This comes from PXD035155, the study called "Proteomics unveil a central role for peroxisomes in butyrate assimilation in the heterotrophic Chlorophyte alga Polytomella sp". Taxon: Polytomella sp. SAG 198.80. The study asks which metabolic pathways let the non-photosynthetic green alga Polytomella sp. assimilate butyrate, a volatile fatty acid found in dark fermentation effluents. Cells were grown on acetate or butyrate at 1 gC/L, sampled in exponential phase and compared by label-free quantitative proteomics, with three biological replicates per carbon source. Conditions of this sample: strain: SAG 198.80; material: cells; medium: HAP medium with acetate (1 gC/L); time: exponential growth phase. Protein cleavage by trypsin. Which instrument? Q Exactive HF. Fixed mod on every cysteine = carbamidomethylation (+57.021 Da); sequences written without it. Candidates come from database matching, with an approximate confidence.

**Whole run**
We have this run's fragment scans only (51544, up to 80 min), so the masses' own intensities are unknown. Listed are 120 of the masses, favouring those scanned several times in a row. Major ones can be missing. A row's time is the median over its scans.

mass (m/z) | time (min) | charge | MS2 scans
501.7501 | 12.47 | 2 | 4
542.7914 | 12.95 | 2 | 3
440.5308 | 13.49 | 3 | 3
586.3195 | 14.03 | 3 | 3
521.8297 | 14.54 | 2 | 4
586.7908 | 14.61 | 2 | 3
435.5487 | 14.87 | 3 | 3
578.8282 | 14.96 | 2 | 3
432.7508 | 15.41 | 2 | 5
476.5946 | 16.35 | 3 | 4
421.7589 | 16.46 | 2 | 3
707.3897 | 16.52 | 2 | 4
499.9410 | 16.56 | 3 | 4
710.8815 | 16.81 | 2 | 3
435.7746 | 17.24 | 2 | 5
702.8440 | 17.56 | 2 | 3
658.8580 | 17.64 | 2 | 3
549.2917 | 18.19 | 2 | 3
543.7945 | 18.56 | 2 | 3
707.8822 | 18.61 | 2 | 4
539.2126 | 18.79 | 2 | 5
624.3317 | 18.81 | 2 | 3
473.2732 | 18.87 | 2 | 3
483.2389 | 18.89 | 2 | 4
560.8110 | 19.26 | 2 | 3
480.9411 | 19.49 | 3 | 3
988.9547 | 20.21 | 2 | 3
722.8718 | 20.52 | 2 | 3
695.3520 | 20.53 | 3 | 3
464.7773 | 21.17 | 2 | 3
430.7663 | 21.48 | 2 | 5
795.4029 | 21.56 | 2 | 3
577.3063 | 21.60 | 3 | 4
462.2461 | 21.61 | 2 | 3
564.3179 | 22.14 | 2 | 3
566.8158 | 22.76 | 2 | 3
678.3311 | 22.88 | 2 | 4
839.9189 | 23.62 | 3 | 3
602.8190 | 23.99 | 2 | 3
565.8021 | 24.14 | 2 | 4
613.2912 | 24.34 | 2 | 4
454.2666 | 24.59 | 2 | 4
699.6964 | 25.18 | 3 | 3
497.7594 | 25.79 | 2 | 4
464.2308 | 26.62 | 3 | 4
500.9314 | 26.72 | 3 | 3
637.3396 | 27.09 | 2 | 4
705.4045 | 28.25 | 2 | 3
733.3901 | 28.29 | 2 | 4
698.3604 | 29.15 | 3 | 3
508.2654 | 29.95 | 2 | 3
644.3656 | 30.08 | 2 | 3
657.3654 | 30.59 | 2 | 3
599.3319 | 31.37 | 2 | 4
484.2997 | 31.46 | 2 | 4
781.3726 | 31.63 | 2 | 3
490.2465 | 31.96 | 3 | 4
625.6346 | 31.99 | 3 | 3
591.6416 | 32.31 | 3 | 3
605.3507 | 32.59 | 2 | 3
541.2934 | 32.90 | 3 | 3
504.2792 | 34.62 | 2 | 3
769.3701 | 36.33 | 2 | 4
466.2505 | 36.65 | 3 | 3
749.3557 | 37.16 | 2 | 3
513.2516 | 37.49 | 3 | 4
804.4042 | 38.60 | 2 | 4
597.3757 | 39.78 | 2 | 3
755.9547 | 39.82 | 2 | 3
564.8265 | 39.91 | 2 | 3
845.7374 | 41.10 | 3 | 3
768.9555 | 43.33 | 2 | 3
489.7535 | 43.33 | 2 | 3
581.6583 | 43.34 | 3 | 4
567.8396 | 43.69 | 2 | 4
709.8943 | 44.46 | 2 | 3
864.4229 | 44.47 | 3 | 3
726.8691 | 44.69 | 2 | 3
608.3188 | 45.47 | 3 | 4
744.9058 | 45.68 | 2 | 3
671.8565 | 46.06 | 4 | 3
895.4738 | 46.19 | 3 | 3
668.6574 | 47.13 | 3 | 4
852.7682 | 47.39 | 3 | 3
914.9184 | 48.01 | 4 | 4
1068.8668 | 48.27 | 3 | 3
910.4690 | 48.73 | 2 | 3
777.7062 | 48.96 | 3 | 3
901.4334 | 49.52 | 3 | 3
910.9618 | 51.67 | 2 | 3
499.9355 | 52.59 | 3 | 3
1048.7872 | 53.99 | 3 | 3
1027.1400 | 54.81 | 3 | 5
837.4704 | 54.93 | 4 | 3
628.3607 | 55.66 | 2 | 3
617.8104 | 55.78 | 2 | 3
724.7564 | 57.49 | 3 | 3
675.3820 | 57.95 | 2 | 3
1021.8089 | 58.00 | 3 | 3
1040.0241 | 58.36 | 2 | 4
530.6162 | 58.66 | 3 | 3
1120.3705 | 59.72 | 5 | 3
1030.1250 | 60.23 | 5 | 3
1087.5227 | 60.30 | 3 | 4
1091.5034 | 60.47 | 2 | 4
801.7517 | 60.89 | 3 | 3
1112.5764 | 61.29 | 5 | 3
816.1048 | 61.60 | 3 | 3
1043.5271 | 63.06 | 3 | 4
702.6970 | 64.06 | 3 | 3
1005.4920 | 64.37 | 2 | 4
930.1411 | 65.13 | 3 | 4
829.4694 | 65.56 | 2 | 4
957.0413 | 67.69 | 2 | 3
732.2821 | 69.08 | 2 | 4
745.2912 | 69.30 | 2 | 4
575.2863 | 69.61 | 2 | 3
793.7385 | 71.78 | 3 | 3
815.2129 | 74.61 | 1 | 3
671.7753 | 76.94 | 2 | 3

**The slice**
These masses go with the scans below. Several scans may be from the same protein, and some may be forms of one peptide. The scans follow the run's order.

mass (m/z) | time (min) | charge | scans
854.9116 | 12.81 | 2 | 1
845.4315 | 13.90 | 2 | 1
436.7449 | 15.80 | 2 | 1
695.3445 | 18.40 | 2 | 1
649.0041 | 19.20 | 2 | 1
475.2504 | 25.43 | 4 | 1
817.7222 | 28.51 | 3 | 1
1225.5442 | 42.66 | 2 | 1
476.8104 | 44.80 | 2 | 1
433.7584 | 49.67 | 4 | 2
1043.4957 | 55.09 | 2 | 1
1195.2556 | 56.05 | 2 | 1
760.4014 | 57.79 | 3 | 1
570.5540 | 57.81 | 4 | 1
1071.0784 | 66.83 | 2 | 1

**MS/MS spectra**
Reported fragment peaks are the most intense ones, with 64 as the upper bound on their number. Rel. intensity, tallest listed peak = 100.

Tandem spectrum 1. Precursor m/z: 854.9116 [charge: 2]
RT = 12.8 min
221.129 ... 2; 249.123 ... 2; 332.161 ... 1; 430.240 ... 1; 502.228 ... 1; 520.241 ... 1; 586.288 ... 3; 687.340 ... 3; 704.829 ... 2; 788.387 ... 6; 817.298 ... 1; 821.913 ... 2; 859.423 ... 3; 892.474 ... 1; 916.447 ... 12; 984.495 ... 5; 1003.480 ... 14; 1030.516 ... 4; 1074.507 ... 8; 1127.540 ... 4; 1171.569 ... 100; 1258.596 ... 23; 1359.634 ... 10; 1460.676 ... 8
Peptide call: TFTTSPASGATGAEGTPR - 99%
From: DNA replication licensing factor MCM2 (PPAR00522_LOCUS21657, A0A7S0VKI4, Polytomella parva)
Peaks accounted for: 221.129: a2; 249.123: b2; 332.161: b3-H2O; 430.240: y4; 520.241: b5-H2O; 586.288: y13++; 687.340: y7; 788.387: y8; 859.423: y9; 916.447: y10; 1003.480: y11; 1074.507: y12; 1171.569: y13; 1258.596: y14; 1359.634: y15; 1460.676: y16

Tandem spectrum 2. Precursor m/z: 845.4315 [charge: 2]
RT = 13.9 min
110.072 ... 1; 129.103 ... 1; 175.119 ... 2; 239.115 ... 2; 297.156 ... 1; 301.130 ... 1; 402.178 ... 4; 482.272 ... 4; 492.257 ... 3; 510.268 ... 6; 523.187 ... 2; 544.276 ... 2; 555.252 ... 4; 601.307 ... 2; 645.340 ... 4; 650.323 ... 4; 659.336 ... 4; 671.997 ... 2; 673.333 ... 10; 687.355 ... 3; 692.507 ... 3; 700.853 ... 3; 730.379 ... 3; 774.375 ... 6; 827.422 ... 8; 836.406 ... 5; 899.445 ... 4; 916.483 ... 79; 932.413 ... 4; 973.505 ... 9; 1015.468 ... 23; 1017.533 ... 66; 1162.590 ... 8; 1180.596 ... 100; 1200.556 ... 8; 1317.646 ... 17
Peptide call: TGITHYTPNTGTSALR - 90%
From: Aminotransferase class I/classII large domain-containing protein (PPAR00522_LOCUS736, A0A7S0UML8, Polytomella parva)
Peaks accounted for: 110.072: immonium H; 175.119: y1; 239.115: int TH; 301.130: int HY; 402.178: int THY; 482.272: a5; 492.257: b5-H2O; 510.268: b5; 645.340: a6; 650.323: y12-H2O++; 659.336: y12++; 673.333: b6; 700.853: y13-H2O++; 774.375: b7; 899.445: y9-NH3; 916.483: y9; 1017.533: y10; 1162.590: y11-H2O; 1180.596: y11; 1317.646: y12

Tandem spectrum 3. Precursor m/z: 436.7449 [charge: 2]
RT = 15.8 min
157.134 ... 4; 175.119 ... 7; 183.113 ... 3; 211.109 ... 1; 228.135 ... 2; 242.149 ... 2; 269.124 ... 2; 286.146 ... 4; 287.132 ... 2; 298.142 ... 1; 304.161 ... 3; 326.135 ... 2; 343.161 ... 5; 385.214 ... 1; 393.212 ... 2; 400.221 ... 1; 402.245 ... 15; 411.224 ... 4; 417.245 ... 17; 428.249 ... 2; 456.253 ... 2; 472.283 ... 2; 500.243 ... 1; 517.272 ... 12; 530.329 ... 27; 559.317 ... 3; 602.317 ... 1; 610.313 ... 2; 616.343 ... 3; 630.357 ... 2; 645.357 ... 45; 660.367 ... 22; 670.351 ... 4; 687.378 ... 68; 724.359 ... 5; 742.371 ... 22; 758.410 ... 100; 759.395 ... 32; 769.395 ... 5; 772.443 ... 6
Peptide call: DLNLIER - 60%
From: Uncharacterized protein (PPAR00522_LOCUS5827, A0A7S0YAJ8, Polytomella parva), if the peptide is right
Peaks accounted for: 175.119: y1; 211.109: b2-H2O; 287.132: y2-NH3; 304.161: y2; 326.135: b3-NH3; 343.161: b3; 400.221: y3-NH3; 417.245: y3; 530.329: y4

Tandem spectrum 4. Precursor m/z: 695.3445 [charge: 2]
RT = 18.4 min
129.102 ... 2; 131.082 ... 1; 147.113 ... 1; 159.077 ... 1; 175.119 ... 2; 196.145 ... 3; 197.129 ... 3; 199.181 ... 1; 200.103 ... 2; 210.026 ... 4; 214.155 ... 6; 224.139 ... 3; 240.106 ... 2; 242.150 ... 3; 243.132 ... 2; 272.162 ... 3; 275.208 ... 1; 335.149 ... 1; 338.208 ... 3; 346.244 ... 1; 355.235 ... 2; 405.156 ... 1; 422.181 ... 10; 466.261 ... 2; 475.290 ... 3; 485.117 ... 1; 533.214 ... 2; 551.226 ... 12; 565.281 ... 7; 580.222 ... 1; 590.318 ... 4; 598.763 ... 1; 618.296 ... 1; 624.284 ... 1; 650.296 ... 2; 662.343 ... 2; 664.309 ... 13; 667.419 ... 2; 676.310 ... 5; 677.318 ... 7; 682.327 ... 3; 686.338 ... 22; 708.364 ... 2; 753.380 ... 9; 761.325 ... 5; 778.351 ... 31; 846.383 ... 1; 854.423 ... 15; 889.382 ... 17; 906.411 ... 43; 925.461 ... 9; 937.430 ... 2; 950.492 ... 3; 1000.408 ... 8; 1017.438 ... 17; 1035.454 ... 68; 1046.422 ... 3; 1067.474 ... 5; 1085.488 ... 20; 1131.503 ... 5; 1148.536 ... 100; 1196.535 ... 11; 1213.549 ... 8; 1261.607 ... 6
Peptide call: QLLEQNLESCR - 99%
From: Prefoldin subunit 3 (PPAR00522_LOCUS14648, A0A7S0YJW8, Polytomella parva)
Peaks accounted for: 175.119: y1; 214.155: a2; 224.139: b2-H2O; 242.150: b2; 243.132: int LE; 335.149: y2; 338.208: b3-NH3; 355.235: b3; 405.156: y3-NH3; 422.181: y3; 466.261: b4-H2O; 533.214: y4-H2O; 551.226: y4; 664.309: y5; 686.338: precursor-H2O++; 708.364: b6-H2O; 761.325: y6-NH3; 778.351: y6; 889.382: y7-NH3; 906.411: y7; 950.492: b8-H2O; 1017.438: y8-H2O; 1035.454: y8; 1131.503: y9-NH3; 1148.536: y9

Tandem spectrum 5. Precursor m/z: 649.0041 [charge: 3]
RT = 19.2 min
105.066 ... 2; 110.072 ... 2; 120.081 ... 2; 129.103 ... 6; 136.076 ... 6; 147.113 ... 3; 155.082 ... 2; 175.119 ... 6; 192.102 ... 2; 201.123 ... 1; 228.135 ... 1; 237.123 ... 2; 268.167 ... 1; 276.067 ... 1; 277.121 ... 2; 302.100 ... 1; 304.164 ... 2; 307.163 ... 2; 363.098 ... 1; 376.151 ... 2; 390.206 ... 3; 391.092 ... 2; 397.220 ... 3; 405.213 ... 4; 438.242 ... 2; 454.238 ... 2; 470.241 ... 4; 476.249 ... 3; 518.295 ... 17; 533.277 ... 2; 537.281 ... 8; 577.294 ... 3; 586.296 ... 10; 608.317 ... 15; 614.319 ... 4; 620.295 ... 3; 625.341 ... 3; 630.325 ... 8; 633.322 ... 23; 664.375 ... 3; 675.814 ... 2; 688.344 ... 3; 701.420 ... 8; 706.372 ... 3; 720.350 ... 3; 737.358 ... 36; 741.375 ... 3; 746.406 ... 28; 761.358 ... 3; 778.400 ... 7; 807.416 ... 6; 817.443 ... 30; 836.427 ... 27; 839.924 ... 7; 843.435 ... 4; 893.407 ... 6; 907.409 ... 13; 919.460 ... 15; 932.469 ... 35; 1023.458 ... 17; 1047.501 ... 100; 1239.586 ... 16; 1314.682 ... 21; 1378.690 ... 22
Peptide call: LGPGGGKPVAQM(ox)VEAFQSR - 99%
From: Aminotransferase class I/classII large domain-containing protein (PPAR00522_LOCUS736, A0A7S0UML8, Polytomella parva)
Peaks accounted for: 120.081: immonium F; 175.119: y1; 268.167: b3; 390.206: y3; 397.220: int PGGGK; 537.281: y4; 608.317: y5; 664.375: b8; 737.358: y6; 778.400: b16++; 836.427: y7; 919.460: y8-CH4SO; 1314.682: y12-CH4SO; 1378.690: y12

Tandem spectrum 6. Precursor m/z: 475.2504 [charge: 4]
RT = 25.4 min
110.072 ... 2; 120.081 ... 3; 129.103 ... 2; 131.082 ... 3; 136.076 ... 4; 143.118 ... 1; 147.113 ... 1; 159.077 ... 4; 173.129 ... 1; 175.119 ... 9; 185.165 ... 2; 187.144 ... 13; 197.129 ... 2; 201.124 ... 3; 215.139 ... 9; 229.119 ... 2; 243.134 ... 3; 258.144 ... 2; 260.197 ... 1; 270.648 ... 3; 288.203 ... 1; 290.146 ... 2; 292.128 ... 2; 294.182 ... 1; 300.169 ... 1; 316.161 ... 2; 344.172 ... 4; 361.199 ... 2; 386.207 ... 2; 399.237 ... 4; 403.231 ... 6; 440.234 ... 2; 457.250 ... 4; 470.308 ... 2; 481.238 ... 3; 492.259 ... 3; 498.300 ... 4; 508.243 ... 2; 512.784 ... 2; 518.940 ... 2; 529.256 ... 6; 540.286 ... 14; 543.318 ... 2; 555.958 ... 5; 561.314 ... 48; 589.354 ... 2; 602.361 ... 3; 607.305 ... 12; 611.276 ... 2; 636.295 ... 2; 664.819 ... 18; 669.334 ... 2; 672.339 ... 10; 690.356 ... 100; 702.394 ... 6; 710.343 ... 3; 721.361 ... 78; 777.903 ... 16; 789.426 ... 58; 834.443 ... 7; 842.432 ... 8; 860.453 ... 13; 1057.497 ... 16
Peptide call: TLEILDRPGAYEHLDR - 99%
From: glutamate-1-semialdehyde 2,1-aminomutase (PPAR00522_LOCUS21495, A0A7S0VNN4, Polytomella parva)
Peaks accounted for: 110.072: immonium H; 136.076: immonium Y; 175.119: y1; 187.144: a2; 197.129: b2-H2O; 201.124: int LD-CO; 215.139: b2; 229.119: int LD; 243.134: int LE; 270.648: y4++; 290.146: y2; 292.128: int GAY; 386.207: y3-NH3; 403.231: y3; 481.238: y12+++; 498.300: int ILDR; 518.940: y13+++; 529.256: y9++; 540.286: y4; 607.305: y10++; 664.819: y11++; 669.334: y5; 721.361: y12++; 777.903: y13++; 842.432: y14++; 1057.497: y9

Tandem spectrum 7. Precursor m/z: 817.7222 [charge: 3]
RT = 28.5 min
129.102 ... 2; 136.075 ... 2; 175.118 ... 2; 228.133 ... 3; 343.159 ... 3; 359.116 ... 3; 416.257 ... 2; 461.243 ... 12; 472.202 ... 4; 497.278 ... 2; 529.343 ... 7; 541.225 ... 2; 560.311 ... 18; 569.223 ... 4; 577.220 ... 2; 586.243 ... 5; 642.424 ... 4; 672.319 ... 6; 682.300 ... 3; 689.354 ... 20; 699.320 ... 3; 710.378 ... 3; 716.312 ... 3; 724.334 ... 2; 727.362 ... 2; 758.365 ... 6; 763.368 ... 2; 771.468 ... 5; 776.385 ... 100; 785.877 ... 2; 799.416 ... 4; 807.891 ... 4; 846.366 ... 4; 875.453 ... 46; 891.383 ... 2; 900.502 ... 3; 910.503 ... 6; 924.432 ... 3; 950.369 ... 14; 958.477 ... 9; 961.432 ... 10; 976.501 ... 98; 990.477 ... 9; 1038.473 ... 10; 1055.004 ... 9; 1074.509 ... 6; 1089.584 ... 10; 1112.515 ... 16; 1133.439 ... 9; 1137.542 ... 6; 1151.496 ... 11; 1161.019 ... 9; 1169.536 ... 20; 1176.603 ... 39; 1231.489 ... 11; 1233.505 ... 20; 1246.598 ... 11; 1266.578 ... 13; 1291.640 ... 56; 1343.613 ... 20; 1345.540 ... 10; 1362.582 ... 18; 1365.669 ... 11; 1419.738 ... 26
Peptide call: INDENLDSMKDSITVSEVSQAR - 99%
From: Prefoldin subunit 3 (PPAR00522_LOCUS14648, A0A7S0YJW8, Polytomella parva)
Peaks accounted for: 175.118: y1; 228.133: b2; 343.159: b3; 359.116: int NDE; 461.243: y4; 472.202: b4; 560.311: y5; 569.223: b5-NH3; 586.243: b5; 682.300: b6-NH3; 689.354: y6; 699.320: b6; 710.378: y13++; 776.385: y7; 875.453: y8; 976.501: y9; 990.477: y18++; 1055.004: y19++; 1089.584: y10; 1112.515: y20++; 1161.019: y21-NH3++; 1169.536: y21++; 1291.640: y12; 1345.540: b12-NH3; 1362.582: b12; 1419.738: y13

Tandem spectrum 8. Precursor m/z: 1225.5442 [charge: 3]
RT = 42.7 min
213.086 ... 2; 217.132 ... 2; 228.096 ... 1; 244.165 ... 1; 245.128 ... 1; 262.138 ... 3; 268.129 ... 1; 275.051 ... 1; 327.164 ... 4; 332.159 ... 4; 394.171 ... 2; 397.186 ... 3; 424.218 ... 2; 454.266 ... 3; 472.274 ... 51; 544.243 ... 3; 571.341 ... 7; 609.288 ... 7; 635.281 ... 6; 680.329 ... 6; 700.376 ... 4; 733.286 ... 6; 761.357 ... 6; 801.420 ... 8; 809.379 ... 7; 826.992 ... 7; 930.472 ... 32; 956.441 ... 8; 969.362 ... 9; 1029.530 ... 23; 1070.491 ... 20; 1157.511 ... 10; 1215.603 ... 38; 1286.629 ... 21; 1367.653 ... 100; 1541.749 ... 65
Peptide call: STGPSTSADSSNNAHNEDPDFPSAAWVETEVPLDK via the M+2 peak - 40%; or STGPSTSADSSNNAHN(deam)EDPDFPSAAWVETEVPLDK via the M+1 peak - 5%; or STGPSTSADSSNN(deam)AHNEDPDFPSAAWVETEVPLDK via the M+1 peak - 5%; or STGPSTSADSSN(deam)NAHNEDPDFPSAAWVETEVPLDK via the M+1 peak - 5%
From: TIP41-like protein (PPAR00522_LOCUS7230, A0A6U0V0Z3, Polytomella parva), if the peptide is right
Peaks accounted for under the best match: 228.096: b3-H2O; 262.138: y2; 327.164: int PSAA; 332.159: int FPS; 454.266: y4-H2O; 472.274: y4; 571.341: y5; 700.376: y6; 801.420: y7; 930.472: y8; 1029.530: y9; 1215.603: y10; 1286.629: y11; 1541.749: y14

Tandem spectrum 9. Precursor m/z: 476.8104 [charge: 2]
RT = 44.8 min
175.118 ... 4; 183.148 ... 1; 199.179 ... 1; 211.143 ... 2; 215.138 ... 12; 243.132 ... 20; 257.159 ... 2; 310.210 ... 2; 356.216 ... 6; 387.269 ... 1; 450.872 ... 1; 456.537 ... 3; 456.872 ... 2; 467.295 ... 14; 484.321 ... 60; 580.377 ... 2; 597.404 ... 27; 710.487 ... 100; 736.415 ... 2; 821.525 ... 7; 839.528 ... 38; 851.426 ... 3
Peptide call: LELLPLVR - 99%
From: TIP41-like protein (PPAR00522_LOCUS7230, A0A6U0V0Z3, Polytomella parva)
Peaks accounted for: 175.118: y1; 183.148: int LP-CO; 211.143: int LP; 215.138: a2; 243.132: b2; 257.159: y2-NH3; 310.210: int PLV; 356.216: b3; 387.269: y3; 467.295: y4-NH3; 484.321: y4; 580.377: y5-NH3; 597.404: y5; 710.487: y6; 821.525: y7-H2O; 839.528: y7

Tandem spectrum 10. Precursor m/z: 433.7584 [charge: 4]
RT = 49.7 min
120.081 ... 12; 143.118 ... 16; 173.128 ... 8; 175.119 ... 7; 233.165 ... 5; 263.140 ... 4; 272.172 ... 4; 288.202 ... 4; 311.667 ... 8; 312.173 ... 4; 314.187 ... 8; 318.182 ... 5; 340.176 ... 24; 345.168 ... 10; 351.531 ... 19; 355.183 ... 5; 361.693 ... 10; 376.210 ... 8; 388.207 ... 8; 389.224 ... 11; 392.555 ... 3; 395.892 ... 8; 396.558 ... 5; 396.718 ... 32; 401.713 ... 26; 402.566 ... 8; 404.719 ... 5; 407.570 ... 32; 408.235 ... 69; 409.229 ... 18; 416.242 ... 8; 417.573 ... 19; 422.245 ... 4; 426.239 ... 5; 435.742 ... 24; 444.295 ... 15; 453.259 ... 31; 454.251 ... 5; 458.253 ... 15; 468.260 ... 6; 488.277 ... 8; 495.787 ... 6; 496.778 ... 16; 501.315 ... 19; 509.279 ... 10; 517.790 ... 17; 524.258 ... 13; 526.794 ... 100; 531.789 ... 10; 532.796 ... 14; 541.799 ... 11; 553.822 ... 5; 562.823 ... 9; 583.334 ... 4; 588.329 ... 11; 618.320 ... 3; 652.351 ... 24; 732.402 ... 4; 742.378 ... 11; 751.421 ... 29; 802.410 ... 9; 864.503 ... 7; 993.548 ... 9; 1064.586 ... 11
Peptide call: SLLLQLAEIVKDHPR - 99%
From: Aminotransferase class I/classII large domain-containing protein (PPAR00522_LOCUS736, A0A7S0UML8, Polytomella parva)
Peaks accounted for: 173.128: a2; 175.119: y1; 272.172: y2; 376.210: y6++; 409.229: y3; 488.277: y8-H2O++; 524.258: y4; 532.796: y9++; 652.351: y5; 751.421: y6; 864.503: y7; 993.548: y8; 1064.586: y9

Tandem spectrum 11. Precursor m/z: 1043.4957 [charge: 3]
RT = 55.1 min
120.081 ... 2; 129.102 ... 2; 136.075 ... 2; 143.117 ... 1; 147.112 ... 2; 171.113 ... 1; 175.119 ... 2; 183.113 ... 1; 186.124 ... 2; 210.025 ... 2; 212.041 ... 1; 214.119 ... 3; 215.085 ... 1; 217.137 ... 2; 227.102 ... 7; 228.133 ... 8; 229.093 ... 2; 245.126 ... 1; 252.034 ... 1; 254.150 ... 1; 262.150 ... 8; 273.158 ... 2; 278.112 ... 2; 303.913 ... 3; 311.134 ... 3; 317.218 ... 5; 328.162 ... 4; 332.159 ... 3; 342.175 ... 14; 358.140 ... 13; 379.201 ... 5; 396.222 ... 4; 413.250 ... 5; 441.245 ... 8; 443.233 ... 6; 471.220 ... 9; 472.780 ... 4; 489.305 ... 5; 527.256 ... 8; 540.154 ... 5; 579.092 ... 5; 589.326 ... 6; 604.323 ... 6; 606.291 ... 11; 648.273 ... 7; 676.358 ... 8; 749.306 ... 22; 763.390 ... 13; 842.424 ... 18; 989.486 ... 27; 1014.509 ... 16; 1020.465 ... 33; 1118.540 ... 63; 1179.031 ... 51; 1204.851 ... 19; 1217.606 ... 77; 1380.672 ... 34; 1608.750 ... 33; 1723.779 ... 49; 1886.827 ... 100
Peptide call: LNNVMTVPEMLYDNNYVEFTHDATGIK - 99%
From: TIP41-like protein (PPAR00522_LOCUS7230, A0A6U0V0Z3, Polytomella parva)
Peaks accounted for: 120.081: immonium F; 129.102: y1-H2O; 136.075: immonium Y; 143.117: int GI-CO; 147.112: y1; 171.113: int GI; 186.124: int NV-CO; 214.119: int NV; 227.102: int PE; 228.133: b2; 229.093: int NN; 278.112: int NY; 317.218: y3; 332.159: int VMT; 342.175: b3; 358.140: int PEM; 413.250: a4; 441.245: b4; 471.220: int PEML; 489.305: y5; 604.323: y6; 842.424: y8; 989.486: y9; 1118.540: y10; 1179.031: y20++; 1217.606: y11; 1380.672: y12; 1608.750: y14; 1723.779: y15; 1886.827: y16

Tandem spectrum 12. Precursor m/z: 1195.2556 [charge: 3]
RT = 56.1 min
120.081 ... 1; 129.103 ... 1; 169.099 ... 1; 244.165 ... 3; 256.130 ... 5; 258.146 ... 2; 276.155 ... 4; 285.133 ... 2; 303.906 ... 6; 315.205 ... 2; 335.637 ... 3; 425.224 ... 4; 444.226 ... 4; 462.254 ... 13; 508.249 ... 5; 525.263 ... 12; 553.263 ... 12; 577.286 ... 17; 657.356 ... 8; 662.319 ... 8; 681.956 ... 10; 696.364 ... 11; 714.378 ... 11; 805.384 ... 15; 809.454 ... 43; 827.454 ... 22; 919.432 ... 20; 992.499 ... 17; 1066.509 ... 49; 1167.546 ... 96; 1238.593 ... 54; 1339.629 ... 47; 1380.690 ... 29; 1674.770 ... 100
Peptide call: AGSGVATLGLPDSPGVPASTTASTFTATFNDLDSVEK via the M+2 peak - 90%
From: glutamate-1-semialdehyde 2,1-aminomutase (PPAR00522_LOCUS21495, A0A7S0VNN4, Polytomella parva)
Peaks accounted for: 120.081: immonium F; 129.103: y1-H2O; 256.130: int PAS; 258.146: y2-H2O; 276.155: y2; 462.254: y4; 553.263: int PDSPGV; 577.286: y5; 657.356: b8; 696.364: b9-H2O; 714.378: b9; 805.384: y7; 809.454: b10-H2O; 827.454: b10; 919.432: y8; 1066.509: y9; 1167.546: y10; 1238.593: y11; 1339.629: y12; 1674.770: y15

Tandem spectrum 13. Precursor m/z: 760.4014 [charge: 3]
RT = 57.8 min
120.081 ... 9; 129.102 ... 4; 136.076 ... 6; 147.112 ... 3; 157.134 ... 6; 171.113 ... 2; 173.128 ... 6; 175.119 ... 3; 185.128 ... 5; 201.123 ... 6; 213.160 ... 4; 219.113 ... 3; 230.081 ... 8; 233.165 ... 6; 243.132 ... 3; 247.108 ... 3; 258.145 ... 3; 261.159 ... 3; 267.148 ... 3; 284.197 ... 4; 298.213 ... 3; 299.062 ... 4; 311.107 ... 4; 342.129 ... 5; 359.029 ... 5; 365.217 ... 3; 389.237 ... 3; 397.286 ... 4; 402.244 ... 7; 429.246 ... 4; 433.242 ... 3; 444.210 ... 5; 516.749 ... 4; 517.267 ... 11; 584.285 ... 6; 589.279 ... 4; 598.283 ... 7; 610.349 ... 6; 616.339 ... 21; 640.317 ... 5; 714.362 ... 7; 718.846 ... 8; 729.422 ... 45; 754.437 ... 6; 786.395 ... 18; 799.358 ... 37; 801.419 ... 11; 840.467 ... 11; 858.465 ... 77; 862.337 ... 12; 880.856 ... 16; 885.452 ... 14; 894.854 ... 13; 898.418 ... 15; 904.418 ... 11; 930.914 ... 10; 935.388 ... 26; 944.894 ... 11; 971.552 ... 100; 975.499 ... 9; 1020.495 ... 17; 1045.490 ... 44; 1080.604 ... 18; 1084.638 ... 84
Peptide call: YM(ox)ADKEVDKVLLELVDNIR - 99%
From: Prefoldin subunit 3 (PPAR00522_LOCUS14648, A0A7S0YJW8, Polytomella parva)
Peaks accounted for: 136.076: immonium Y; 175.119: y1; 213.160: int VL; 243.132: int LE; 247.108: b2-CH4SO; 258.145: int KE; 311.107: b2; 365.217: y6++; 402.244: y3; 444.210: int ADKE; 517.267: y4; 589.279: b10-H2O++; 598.283: b10++; 616.339: y5; 729.422: y6; 754.437: y13-H2O++; 840.467: y7-H2O; 858.465: y7; 971.552: y8; 1084.638: y9

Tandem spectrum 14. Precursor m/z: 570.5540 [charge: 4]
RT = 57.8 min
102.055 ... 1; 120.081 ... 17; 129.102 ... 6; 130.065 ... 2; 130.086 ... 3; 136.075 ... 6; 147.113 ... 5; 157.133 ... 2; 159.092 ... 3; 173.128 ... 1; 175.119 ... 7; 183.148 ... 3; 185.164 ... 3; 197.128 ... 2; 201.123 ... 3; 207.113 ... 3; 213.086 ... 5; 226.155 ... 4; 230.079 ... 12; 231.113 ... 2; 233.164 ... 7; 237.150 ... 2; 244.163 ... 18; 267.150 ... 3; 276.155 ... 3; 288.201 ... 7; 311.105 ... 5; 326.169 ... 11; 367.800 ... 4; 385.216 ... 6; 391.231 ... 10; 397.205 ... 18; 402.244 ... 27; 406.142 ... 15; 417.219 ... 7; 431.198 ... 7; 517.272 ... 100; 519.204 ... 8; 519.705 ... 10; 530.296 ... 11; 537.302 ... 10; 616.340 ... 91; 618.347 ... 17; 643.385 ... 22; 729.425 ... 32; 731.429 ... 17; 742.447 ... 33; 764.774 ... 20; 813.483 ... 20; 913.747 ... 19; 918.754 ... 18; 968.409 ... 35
The same neutral mass as scan 13, at another charge and at about the same time. The peaks in common include that scan's b2, y1, y3, y4, y5 and y6.
Peptide call: YM(ox)ADKEVDKVLLELVDNIR - 90%
From: Prefoldin subunit 3 (PPAR00522_LOCUS14648, A0A7S0YJW8, Polytomella parva)
Peaks accounted for: 102.055: immonium E; 136.075: immonium Y; 175.119: y1; 230.079: int DN; 288.201: y2; 311.105: b2; 385.216: y3-NH3; 402.244: y3; 517.272: y4; 616.340: y5; 729.425: y6; 968.409: b8

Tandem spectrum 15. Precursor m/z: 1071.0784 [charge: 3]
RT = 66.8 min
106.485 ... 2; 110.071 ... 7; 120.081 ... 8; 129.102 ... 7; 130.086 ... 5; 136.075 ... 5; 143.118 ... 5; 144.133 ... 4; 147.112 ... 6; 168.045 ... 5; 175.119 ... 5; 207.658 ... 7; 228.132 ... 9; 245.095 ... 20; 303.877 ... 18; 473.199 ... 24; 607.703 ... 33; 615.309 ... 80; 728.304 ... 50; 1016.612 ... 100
Peptide call: unassigned

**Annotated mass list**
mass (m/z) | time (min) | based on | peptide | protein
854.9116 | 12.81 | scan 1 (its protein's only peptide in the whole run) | TFTTSPASGATGAEGTPR | DNA replication licensing factor MCM2 (A0A7S0VKI4) (rests on one peptide)
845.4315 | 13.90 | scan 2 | TGITHYTPNTGTSALR | Aminotransferase class I/classII large domain-containing protein (A0A7S0UML8)
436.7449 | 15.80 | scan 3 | DLNLIER (uncertain) | Uncharacterized protein (A0A7S0YAJ8), if the peptide is right
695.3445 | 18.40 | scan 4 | QLLEQNLESCR | Prefoldin subunit 3 (A0A7S0YJW8)
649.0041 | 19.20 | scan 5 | LGPGGGKPVAQM(ox)VEAFQSR | Aminotransferase class I/classII large domain-containing protein (A0A7S0UML8)
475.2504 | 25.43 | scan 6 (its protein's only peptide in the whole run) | TLEILDRPGAYEHLDR | glutamate-1-semialdehyde 2,1-aminomutase (A0A7S0VNN4) (rests on one peptide)
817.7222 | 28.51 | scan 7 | INDENLDSMKDSITVSEVSQAR | Prefoldin subunit 3 (A0A7S0YJW8)
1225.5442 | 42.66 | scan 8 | STGPSTSADSSNNAHNEDPDFPSAAWVETEVPLDK via the M+2 peak (only a guess) | TIP41-like protein (A0A6U0V0Z3), if the peptide is right
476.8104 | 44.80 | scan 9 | LELLPLVR | TIP41-like protein (A0A6U0V0Z3)
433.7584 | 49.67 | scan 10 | SLLLQLAEIVKDHPR | Aminotransferase class I/classII large domain-containing protein (A0A7S0UML8)
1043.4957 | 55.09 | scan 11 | LNNVMTVPEMLYDNNYVEFTHDATGIK | TIP41-like protein (A0A6U0V0Z3)
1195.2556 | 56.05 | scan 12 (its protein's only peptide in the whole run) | AGSGVATLGLPDSPGVPASTTASTFTATFNDLDSVEK via the M+2 peak | glutamate-1-semialdehyde 2,1-aminomutase (A0A7S0VNN4) (rests on one peptide)
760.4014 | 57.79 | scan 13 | YM(ox)ADKEVDKVLLELVDNIR | Prefoldin subunit 3 (A0A7S0YJW8)
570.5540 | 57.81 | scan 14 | YM(ox)ADKEVDKVLLELVDNIR | Prefoldin subunit 3 (A0A7S0YJW8)
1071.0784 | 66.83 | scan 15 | unknown | -

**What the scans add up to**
- Scans 2, 5 and 10: 3 peptides of Aminotransferase class I/classII large domain-containing protein (PPAR00522_LOCUS736, A0A7S0UML8, Polytomella parva). These scans cover residues 105-120, 230-244 and 331-349 of its 456 residues.
- Scans 4, 7, 13 and 14: 3 peptides of Prefoldin subunit 3 (PPAR00522_LOCUS14648, A0A7S0YJW8, Polytomella parva). These scans cover residues 20-38, 122-132 and 137-158 of its 174 residues.
- Scans 6 and 12: 2 peptides of glutamate-1-semialdehyde 2,1-aminomutase (PPAR00522_LOCUS21495, A0A7S0VNN4, Polytomella parva). These scans cover residues 197-233 and 355-370 of its 480 residues.
- Scans 9 and 11: 2 peptides of TIP41-like protein (PPAR00522_LOCUS7230, A0A6U0V0Z3, Polytomella parva). These scans cover residues 44-70 and 353-360 of its 371 residues. Scan 8 may belong here too.